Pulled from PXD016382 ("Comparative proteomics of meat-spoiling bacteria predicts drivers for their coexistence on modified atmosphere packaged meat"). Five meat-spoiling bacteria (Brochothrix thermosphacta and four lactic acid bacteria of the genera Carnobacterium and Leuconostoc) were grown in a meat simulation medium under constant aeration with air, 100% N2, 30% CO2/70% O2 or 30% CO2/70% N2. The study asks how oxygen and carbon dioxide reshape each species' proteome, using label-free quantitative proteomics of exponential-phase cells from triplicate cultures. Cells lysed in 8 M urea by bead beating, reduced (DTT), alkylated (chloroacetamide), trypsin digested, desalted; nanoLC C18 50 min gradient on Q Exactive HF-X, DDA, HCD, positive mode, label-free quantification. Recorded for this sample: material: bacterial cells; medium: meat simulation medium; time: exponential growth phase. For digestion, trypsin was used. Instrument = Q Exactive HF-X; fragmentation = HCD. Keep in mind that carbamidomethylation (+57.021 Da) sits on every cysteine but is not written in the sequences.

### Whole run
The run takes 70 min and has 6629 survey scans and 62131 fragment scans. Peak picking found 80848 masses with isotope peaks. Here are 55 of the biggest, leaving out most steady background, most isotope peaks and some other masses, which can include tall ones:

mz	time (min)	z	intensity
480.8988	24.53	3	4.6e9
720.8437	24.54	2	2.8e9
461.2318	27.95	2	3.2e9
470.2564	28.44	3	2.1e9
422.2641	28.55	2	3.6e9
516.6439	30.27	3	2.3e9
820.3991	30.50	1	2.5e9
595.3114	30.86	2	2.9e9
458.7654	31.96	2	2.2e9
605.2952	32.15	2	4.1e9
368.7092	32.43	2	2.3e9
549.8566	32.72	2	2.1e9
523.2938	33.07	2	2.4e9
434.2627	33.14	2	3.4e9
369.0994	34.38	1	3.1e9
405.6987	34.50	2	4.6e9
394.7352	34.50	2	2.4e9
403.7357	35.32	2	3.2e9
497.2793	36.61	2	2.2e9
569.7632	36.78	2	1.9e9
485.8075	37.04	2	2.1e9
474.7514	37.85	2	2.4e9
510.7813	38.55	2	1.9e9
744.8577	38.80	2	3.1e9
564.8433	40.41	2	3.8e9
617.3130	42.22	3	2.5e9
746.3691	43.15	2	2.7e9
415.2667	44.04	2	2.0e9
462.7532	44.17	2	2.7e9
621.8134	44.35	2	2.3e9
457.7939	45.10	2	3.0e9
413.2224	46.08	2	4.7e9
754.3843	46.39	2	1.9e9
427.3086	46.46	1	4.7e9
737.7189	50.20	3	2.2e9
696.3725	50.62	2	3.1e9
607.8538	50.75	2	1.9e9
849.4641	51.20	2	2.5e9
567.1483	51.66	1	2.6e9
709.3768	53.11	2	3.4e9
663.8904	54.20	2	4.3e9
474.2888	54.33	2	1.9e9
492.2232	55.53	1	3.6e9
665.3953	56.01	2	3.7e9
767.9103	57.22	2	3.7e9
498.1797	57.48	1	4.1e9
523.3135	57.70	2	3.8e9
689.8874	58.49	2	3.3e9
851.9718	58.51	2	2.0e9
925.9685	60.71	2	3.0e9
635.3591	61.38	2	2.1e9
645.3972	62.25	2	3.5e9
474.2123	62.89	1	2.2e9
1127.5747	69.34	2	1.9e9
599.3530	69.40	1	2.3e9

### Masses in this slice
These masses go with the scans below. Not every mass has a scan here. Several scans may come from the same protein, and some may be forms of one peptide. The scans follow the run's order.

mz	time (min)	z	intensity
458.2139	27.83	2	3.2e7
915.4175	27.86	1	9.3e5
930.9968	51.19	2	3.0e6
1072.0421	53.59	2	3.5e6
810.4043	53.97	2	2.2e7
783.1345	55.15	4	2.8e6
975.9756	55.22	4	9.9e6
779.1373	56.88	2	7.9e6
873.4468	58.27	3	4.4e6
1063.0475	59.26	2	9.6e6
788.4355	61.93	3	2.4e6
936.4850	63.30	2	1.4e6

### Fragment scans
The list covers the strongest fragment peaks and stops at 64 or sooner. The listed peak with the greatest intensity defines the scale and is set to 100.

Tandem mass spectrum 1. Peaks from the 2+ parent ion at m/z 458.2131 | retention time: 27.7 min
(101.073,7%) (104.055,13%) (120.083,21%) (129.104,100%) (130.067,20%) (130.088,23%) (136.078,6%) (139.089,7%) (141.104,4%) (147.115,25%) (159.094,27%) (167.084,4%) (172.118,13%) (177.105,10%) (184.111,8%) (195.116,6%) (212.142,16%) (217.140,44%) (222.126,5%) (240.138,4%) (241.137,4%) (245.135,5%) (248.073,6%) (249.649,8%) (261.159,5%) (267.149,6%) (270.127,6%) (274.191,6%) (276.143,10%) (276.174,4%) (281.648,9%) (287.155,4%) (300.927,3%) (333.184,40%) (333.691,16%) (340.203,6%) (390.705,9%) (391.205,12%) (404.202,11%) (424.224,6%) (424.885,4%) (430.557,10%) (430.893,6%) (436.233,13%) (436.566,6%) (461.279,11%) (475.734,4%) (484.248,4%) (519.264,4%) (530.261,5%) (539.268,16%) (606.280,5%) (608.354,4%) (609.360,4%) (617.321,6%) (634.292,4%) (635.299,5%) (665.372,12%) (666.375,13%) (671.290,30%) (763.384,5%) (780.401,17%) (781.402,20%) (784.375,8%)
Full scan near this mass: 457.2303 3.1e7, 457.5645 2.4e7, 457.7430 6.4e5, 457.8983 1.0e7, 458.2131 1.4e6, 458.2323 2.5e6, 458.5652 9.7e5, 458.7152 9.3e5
Peak assignments:
imm(M): 104.055
y1-H2O: 129.104
y1-NH3: 130.088
imm(Y): 136.078
y1: 147.115
a2: 217.140
b2: 245.135
y2: 261.159
y3: 424.224
y5: 671.290
y6: 784.375
Ranking:
1. MISCYNK (98%)
Source protein: DUF4479 and tRNA-binding domain-containing protein (RAK27_15670, A0AAW9JXQ9)

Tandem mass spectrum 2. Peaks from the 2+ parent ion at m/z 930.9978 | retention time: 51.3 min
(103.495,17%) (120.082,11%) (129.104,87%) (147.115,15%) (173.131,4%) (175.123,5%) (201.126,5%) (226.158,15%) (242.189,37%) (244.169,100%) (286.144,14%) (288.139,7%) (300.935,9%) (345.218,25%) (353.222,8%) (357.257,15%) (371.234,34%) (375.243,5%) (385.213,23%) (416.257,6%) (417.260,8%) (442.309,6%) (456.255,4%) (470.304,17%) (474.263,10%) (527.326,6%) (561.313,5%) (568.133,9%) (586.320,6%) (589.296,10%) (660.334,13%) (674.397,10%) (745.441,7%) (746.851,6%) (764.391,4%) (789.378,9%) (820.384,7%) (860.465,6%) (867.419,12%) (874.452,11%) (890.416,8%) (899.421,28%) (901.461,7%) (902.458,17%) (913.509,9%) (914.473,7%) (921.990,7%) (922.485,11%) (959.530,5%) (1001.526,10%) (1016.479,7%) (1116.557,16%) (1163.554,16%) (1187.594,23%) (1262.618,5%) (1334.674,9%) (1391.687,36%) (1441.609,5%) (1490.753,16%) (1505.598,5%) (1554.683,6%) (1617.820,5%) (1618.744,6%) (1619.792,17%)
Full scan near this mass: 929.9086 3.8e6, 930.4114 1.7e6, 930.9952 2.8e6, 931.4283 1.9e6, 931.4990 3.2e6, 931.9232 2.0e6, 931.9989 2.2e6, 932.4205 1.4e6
Peak assignments:
imm(F): 120.082
y1-H2O: 129.104
y1: 147.115
y2-H2O: 226.158
b2: 242.189
y2: 244.169
int(EVG): 286.144
y3: 345.218
b3-H2O: 353.222
b3: 371.234
a4: 442.309
y4-H2O: 456.255
b4: 470.304
y4: 474.263
b5: 527.326
y5: 589.296
y6: 660.334
b6: 674.397
b7: 745.441
y7: 789.378
b8: 860.465
y16++: 874.452
y8: 902.458
p-H2O++: 921.990
p-NH3++: 922.485
b9: 959.530
y9: 1001.526
y10: 1116.557
y11: 1187.594
y12: 1334.674
y13: 1391.687
y14: 1490.753
b15: 1617.820
y15: 1619.792
Ranking:
1. LKEVGFADVLEADETPK (99%)
Source protein: DUF4479 and tRNA-binding domain-containing protein (RAK27_15670, A0AAW9JXQ9)
Apparently also in the isolation window: GTFM(+15.99)M(+15.99)VFDHYEDLPK, charge 2, m/z 931.42; its peaks: y3 357.257, y6 764.391, y8 1016.479, y9 1163.554, y10 1262.618, b12 1505.598

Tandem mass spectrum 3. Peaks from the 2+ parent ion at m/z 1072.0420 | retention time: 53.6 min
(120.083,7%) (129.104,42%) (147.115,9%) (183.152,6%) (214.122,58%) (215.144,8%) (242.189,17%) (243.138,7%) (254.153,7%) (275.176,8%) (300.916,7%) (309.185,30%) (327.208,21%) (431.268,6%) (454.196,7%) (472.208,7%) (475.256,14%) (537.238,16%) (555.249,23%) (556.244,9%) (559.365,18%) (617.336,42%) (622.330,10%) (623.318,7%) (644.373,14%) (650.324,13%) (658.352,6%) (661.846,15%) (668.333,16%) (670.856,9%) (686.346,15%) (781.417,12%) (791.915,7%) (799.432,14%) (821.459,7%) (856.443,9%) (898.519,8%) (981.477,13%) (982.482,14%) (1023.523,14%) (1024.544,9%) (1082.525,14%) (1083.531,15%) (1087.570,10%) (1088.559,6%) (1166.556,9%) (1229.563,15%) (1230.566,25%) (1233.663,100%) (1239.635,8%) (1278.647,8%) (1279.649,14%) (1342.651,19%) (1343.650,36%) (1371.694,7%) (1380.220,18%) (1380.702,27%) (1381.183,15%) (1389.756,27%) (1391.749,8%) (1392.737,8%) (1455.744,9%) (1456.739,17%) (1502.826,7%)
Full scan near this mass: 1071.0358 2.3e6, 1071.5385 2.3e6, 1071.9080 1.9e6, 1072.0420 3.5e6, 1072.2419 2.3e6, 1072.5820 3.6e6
Peak assignments:
imm(F): 120.083
y1-H2O: 129.104
y1: 147.115
y2: 275.176
b5-H2O: 454.196
b5: 472.208
y4: 475.256
b6-H2O: 555.249
y5: 622.330
a7: 658.352
b7-H2O: 668.333
b7: 686.346
b8-H2O: 781.417
b8: 799.432
y9: 981.477
y9 isotope: 982.482
y10: 1082.525
y10 isotope: 1083.531
y11: 1229.563
y11 isotope: 1230.566
y12-CH4SO: 1278.647
y12-CH4SO isotope: 1279.649
y12: 1342.651
y12 isotope: 1343.650
y13: 1455.744
y13 isotope: 1456.739
Ranking:
1. EGIGDTLIIM(+15.99)TGNSTFAEQK as its M+2 isotope (99%)
Source protein: DUF4479 and tRNA-binding domain-containing protein (RAK27_15670, A0AAW9JXQ9)

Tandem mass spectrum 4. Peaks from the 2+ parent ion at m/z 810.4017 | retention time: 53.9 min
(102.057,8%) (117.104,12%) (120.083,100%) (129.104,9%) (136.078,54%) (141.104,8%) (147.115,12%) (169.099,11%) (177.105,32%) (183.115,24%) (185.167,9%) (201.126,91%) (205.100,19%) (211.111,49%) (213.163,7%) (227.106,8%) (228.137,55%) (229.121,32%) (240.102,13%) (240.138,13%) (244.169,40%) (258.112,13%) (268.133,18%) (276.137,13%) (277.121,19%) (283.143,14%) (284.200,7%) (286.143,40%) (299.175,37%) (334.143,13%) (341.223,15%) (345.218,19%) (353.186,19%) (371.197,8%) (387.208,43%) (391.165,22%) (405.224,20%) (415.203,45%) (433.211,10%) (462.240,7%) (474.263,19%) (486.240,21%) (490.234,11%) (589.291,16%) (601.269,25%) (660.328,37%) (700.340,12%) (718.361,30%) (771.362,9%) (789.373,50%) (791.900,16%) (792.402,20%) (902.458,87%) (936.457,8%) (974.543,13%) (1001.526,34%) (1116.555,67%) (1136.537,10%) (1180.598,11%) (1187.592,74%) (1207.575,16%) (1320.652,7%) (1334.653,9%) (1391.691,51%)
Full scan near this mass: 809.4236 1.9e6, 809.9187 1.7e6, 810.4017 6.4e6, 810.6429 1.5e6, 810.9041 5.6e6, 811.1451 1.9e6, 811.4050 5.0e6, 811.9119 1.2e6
Relative to scan 2, the neutral mass is about 241.19 Da lighter. The peaks in common include that scan's y6, y7, y8, y9, y10, y11, y12 and y13. Shifted by that mass: scan 2's b6 to 433.211 (b4 here).
Peak assignments:
a1: 102.057
imm(F): 120.083
y1-H2O: 129.104
y1: 147.115
int(GF-CO): 177.105
int(VL-CO): 185.167
a2: 201.126
int(GF): 205.100
b2-H2O: 211.111
int(VL): 213.163
b2: 229.121
y2: 244.169
b3-H2O: 268.133
int(GFA): 276.137
b3: 286.143
int(FAD): 334.143
y3: 345.218
int(GFAD): 391.165
b4-H2O: 415.203
b4: 433.211
y4: 474.263
b5-H2O: 486.240
y5: 589.291
b6-H2O: 601.269
y6: 660.328
b7-H2O: 700.340
y7-H2O: 771.362
y7: 789.373
y8: 902.458
y9: 1001.526
y10: 1116.555
y11: 1187.592
y12: 1334.653
y13: 1391.691
Ranking:
1. EVGFADVLEADETPK (99%)
Source protein: DUF4479 and tRNA-binding domain-containing protein (RAK27_15670, A0AAW9JXQ9)

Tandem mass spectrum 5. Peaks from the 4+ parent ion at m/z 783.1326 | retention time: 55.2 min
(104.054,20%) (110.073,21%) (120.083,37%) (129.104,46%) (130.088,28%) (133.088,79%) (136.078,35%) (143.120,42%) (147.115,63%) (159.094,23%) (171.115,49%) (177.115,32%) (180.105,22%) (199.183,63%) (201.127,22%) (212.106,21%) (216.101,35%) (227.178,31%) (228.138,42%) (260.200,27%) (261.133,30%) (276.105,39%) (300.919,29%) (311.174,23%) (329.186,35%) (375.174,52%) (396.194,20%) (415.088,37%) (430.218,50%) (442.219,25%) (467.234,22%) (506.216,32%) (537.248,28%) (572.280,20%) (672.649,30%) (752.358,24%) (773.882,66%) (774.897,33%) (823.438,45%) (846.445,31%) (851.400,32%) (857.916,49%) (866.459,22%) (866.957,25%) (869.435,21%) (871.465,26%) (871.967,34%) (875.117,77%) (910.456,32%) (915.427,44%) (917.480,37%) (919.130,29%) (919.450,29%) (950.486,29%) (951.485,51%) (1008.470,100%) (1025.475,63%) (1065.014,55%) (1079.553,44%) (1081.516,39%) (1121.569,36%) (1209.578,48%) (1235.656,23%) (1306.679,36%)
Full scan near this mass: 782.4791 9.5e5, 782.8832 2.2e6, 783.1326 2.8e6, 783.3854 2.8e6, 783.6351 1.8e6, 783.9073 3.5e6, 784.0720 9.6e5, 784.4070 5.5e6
Peak assignments:
imm(M): 104.054
imm(H): 110.073
a2: 129.104
y1-NH3: 130.088
y1: 147.115
imm(W): 159.094
b3: 228.138
int(GAM(+15.99)): 276.105
b4-CH4SO: 311.174
b4: 375.174
b5-CH4SO: 442.219
b5: 506.216
y10++: 537.248
y16+++: 572.280
y18+++: 672.649
y7: 752.358
y16++: 857.916
y17++: 915.427
y18++: 1008.470
y19++: 1065.014
b23-NH3++: 1209.578
Ranking:
1. VGAM(+15.99)MPN(+0.98)GLLIWDGELRGEPSHGMICSGK (85%)
Source protein: DUF4479 and tRNA-binding domain-containing protein (RAK27_15670, A0AAW9JXQ9)

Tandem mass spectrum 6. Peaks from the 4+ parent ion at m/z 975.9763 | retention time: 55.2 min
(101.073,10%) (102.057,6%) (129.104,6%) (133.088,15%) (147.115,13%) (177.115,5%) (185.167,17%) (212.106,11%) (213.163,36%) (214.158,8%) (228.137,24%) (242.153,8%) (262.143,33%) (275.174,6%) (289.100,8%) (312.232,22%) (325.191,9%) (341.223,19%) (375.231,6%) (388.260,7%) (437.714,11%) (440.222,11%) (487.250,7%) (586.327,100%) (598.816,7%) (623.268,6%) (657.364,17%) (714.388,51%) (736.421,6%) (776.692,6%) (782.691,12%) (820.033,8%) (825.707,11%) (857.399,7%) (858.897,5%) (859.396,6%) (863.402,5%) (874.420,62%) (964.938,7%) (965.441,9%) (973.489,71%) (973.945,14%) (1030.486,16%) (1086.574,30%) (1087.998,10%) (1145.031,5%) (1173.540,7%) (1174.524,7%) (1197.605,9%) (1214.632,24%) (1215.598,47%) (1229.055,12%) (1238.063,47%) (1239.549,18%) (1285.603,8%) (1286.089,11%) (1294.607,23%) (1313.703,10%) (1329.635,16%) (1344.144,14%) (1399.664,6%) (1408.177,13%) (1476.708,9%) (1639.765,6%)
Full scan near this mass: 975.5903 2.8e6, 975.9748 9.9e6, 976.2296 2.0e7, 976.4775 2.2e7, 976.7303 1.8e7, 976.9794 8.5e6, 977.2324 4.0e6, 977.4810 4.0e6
Peak assignments:
imm(Q): 101.073
a1: 102.057
y1-H2O: 129.104
y1: 147.115
int(PN): 212.106
int(QI-CO): 214.158
int(VQ): 228.137
int(QI): 242.153
y2: 262.143
int(CGA): 289.100
int(PNI): 325.191
int(IVQ): 341.223
y3: 375.231
y8++: 437.714
int(PNID): 440.222
y9++: 487.250
y5: 586.327
y11-H2O++: 598.816
b5: 623.268
y6: 657.364
y7: 714.388
b21+++: 782.691
b22+++: 825.707
y8-NH3: 857.399
b15++: 858.897
b15++ isotope: 859.396
b23+++: 863.402
y8: 874.420
b17-H2O++: 964.938
b17-H2O++ isotope: 965.441
y9: 973.489
b17++: 973.945
b18++: 1030.486
y10: 1086.574
b19++: 1087.998
b20++: 1145.031
b21++: 1173.540
y11-NH3: 1197.605
y11: 1214.632
b22-H2O++: 1229.055
b22++: 1238.063
b23-H2O++: 1285.603
b23-NH3++: 1286.089
b23++: 1294.607
y12: 1313.703
b24++: 1344.144
Ranking:
1. ECVPHPDSDHLSITQTEIDNGEIVQIVCGAPNIDK (99%)
Source protein: DUF4479 and tRNA-binding domain-containing protein (RAK27_15670, A0AAW9JXQ9)
Apparently also in the isolation window: VLVYFNPDEEDEIIQK, charge 2, m/z 976.00; its peaks: b2 213.163, y2 275.174, b3 312.232, y3 388.260, y10 1215.598, y11 1329.635, y12 1476.708, y13 1639.765

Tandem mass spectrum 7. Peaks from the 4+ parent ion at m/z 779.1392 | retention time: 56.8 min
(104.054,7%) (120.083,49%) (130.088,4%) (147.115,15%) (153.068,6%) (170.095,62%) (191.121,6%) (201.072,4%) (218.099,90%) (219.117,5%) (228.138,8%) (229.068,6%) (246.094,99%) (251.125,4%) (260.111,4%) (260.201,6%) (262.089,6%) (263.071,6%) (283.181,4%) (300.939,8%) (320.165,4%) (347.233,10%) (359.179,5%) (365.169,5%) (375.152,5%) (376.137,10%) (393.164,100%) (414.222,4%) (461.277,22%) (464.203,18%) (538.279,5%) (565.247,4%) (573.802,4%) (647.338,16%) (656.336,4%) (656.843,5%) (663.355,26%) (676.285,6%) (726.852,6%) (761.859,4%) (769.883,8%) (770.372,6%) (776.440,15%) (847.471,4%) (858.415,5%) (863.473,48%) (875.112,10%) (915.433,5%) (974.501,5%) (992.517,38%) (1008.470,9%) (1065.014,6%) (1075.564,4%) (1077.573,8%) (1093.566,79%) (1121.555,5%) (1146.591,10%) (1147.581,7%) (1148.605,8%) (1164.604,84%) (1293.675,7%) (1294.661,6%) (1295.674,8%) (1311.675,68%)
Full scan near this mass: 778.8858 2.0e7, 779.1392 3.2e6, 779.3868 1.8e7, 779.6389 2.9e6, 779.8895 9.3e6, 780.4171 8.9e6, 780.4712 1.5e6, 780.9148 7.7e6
Peak assignments:
imm(M): 104.054
y1-NH3: 130.088
y1: 147.115
b3: 228.138
b4: 359.179
y24+++: 875.112
y17++: 915.433
y18++: 1008.470
y19++: 1065.014
y20++: 1121.555
Ranking:
1. VGAMMPNGLLIWDGELRGEPSHGMICSGK as its M+1 isotope (80%)
2. VGAMMPN(+0.98)GLLIWDGELRGEPSHGMICSGK (10%)
The extra dalton could be deamidation or an isotope peak.
Source protein: DUF4479 and tRNA-binding domain-containing protein (RAK27_15670, A0AAW9JXQ9)

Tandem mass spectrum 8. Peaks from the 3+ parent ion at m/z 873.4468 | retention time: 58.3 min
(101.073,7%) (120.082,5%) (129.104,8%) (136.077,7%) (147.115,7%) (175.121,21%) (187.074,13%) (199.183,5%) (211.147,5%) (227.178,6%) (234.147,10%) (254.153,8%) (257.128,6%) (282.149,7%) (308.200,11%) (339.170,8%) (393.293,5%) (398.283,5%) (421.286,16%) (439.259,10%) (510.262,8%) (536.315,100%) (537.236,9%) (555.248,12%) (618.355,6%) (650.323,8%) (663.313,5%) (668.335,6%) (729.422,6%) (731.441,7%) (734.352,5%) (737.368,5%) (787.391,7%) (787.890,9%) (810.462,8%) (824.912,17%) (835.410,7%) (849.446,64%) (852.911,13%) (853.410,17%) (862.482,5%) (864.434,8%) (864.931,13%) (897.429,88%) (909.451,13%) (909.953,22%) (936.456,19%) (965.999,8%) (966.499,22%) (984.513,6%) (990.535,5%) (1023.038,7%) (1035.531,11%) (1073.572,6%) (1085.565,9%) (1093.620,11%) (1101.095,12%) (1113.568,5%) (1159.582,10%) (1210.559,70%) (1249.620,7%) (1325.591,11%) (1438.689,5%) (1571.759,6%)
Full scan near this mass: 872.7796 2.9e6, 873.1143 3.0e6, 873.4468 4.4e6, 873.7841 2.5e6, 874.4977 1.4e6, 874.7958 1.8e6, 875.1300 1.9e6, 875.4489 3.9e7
Peak assignments:
imm(Q): 101.073
imm(F): 120.082
y1-H2O: 129.104
y1: 147.115
b2: 187.074
y2: 234.147
b3-H2O: 282.149
b4-H2O: 339.170
y4: 510.262
b6-H2O: 555.248
b7-H2O: 668.335
y14++: 787.391
y14++ isotope: 787.890
y15++: 852.911
y15++ isotope: 853.410
y16++: 909.451
y16++ isotope: 909.953
y17++: 965.999
y8: 966.499
y9: 1113.568
Ranking:
1. EGIGDTLIIMTGNSTFAEQKFESK as its M+2 isotope (85%)
2. EGIGDTLIIMTGN(+0.98)STFAEQKFESK as its M+1 isotope (5%)
The extra dalton could be deamidation or an isotope peak.
Source protein: DUF4479 and tRNA-binding domain-containing protein (RAK27_15670, A0AAW9JXQ9)

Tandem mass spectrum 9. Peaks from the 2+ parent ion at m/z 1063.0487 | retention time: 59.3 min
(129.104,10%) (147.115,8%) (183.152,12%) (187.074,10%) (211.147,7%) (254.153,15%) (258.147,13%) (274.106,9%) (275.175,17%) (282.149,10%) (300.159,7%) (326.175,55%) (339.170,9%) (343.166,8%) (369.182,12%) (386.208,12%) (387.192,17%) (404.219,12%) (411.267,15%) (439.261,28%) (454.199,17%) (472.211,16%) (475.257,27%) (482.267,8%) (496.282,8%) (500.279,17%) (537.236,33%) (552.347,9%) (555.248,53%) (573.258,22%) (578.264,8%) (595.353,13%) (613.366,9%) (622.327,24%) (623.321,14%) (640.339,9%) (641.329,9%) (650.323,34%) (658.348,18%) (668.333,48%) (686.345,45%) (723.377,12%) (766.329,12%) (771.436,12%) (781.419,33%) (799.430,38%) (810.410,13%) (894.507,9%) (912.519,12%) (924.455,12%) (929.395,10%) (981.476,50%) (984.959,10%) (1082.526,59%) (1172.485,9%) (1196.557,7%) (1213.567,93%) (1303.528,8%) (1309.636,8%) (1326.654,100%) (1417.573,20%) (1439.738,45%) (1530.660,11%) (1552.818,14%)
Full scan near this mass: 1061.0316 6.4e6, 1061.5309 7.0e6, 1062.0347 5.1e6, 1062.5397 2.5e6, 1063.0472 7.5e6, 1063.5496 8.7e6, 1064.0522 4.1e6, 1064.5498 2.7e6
Peak assignments:
y1-H2O: 129.104
y1: 147.115
b2: 187.074
y2-NH3: 258.147
int(GDT): 274.106
y2: 275.175
b3-H2O: 282.149
b3: 300.159
b4-H2O: 339.170
int(GIGD): 343.166
y3-H2O: 386.208
y3-NH3: 387.192
y3: 404.219
b5-H2O: 454.199
b5: 472.211
y4: 475.257
b6-H2O: 555.248
b6: 573.258
y5: 622.327
a7: 658.348
b7-H2O: 668.333
b7: 686.345
y6: 723.377
a8: 771.436
b8-H2O: 781.419
b8: 799.430
y7: 810.410
b9-H2O: 894.507
b9: 912.519
y8: 924.455
y9: 981.476
y10: 1082.526
y11: 1213.567
y12-NH3: 1309.636
y12: 1326.654
y13: 1439.738
y14: 1552.818
Ranking:
1. EGIGDTLIIMTGNSTFAEQK (90%)
Source protein: DUF4479 and tRNA-binding domain-containing protein (RAK27_15670, A0AAW9JXQ9)

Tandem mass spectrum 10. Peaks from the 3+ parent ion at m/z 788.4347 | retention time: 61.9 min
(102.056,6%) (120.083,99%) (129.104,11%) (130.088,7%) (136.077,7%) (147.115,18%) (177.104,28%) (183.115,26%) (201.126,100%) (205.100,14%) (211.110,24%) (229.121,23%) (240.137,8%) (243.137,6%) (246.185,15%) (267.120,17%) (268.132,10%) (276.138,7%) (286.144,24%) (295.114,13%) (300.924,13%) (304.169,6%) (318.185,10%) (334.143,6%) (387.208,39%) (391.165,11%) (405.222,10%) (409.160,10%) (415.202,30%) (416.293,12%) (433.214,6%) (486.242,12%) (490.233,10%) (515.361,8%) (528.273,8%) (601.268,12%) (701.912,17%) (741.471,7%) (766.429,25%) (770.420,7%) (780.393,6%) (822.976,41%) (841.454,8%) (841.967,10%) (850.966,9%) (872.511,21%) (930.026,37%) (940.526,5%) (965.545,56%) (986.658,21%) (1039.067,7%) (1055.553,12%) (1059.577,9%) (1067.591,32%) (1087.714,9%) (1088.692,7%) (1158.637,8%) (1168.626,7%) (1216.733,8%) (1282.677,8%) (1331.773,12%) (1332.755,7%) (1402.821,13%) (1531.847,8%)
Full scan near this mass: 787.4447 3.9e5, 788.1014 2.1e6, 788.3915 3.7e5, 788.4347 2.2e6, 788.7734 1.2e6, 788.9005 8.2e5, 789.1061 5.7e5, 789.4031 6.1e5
Peak assignments:
a1: 102.056
imm(F): 120.083
y1-H2O: 129.104
y1-NH3: 130.088
y1: 147.115
int(GF-CO): 177.104
a2: 201.126
int(GF): 205.100
b2-H2O: 211.110
b2: 229.121
int(LE): 243.137
y2: 246.185
b3-H2O: 268.132
int(GFA): 276.138
b3: 286.144
int(VGF): 304.169
int(FAD): 334.143
int(GFAD): 391.165
a4: 405.222
b4-H2O: 415.202
y4: 416.293
b4: 433.214
b5-H2O: 486.242
y5: 515.361
b6-H2O: 601.268
y13++: 701.912
y14++: 766.429
y15++: 822.976
y16++: 872.511
y17++: 930.026
y18++: 965.545
y9: 986.658
y20++: 1067.591
y12: 1331.773
y13: 1402.821
y14: 1531.847
Ranking:
1. EVGFADVLEADETPKFVVGLVK as its M+1 isotope (99%)
Source protein: DUF4479 and tRNA-binding domain-containing protein (RAK27_15670, A0AAW9JXQ9)

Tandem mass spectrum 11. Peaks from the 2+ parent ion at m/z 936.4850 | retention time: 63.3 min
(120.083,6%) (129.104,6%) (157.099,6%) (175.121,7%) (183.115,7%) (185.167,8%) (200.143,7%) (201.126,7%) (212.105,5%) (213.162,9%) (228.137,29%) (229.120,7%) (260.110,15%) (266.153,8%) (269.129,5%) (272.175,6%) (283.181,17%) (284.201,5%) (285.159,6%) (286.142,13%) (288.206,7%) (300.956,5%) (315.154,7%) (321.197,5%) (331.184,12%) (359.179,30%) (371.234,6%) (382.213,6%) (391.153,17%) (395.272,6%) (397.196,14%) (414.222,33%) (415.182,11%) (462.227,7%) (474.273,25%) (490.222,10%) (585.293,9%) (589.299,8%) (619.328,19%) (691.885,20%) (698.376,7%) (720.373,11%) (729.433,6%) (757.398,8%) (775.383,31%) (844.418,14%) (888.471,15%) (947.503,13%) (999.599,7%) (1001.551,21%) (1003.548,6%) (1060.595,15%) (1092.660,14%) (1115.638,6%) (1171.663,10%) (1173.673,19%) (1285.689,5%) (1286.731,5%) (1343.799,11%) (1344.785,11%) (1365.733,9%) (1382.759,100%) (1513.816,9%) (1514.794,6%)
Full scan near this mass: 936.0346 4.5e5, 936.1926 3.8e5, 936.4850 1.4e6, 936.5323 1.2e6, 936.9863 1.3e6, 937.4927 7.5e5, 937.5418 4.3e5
Peak assignments:
a2: 129.104
b2: 157.099
y1: 175.121
a3: 200.143
int(PN): 212.105
b3: 228.137
int(GAM): 260.110
int(PNG): 269.129
int(GLL): 284.201
int(NGL): 285.159
y2: 288.206
a4: 331.184
b4: 359.179
int(PNGL): 382.213
int(GAMM): 391.153
a5: 462.227
y4: 474.273
b5: 490.222
y5: 589.299
y12++: 691.885
y13++: 757.398
y6: 775.383
y7: 888.471
y8: 1001.551
y10: 1171.663
y12-NH3: 1365.733
y12: 1382.759
y13: 1513.816
Ranking:
1. VGAMMPNGLLIWDGELR (85%)
Source protein: DUF4479 and tRNA-binding domain-containing protein (RAK27_15670, A0AAW9JXQ9)

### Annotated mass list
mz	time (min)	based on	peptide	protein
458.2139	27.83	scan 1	MISCYNK	DUF4479 and tRNA-binding domain-containing protein (A0AAW9JXQ9)
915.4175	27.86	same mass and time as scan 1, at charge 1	MISCYNK	DUF4479 and tRNA-binding domain-containing protein (A0AAW9JXQ9)
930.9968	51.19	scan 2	LKEVGFADVLEADETPK	DUF4479 and tRNA-binding domain-containing protein (A0AAW9JXQ9)
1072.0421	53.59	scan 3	EGIGDTLIIM(+15.99)TGNSTFAEQK as its M+2 isotope	DUF4479 and tRNA-binding domain-containing protein (A0AAW9JXQ9)
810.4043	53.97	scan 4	EVGFADVLEADETPK	DUF4479 and tRNA-binding domain-containing protein (A0AAW9JXQ9)
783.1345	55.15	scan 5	VGAM(+15.99)MPN(+0.98)GLLIWDGELRGEPSHGMICSGK	DUF4479 and tRNA-binding domain-containing protein (A0AAW9JXQ9)
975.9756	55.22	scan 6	ECVPHPDSDHLSITQTEIDNGEIVQIVCGAPNIDK	DUF4479 and tRNA-binding domain-containing protein (A0AAW9JXQ9)
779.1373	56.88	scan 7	VGAMMPNGLLIWDGELRGEPSHGMICSGK as its M+1 isotope (uncertain)	DUF4479 and tRNA-binding domain-containing protein (A0AAW9JXQ9)
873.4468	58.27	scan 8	EGIGDTLIIMTGNSTFAEQKFESK as its M+2 isotope	DUF4479 and tRNA-binding domain-containing protein (A0AAW9JXQ9)
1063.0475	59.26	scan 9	EGIGDTLIIMTGNSTFAEQK	DUF4479 and tRNA-binding domain-containing protein (A0AAW9JXQ9)
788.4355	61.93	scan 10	EVGFADVLEADETPKFVVGLVK as its M+1 isotope	DUF4479 and tRNA-binding domain-containing protein (A0AAW9JXQ9)
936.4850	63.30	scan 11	VGAMMPNGLLIWDGELR	DUF4479 and tRNA-binding domain-containing protein (A0AAW9JXQ9)

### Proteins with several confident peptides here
- Scans 1, 2, 3, 4, 5, 6, 7, 8, 9, 10 and 11: 9 peptides of DUF4479 and tRNA-binding domain-containing protein (RAK27_15670, A0AAW9JXQ9). These scans cover residues 1-31, 79-137 and 146-174 of its 204 residues.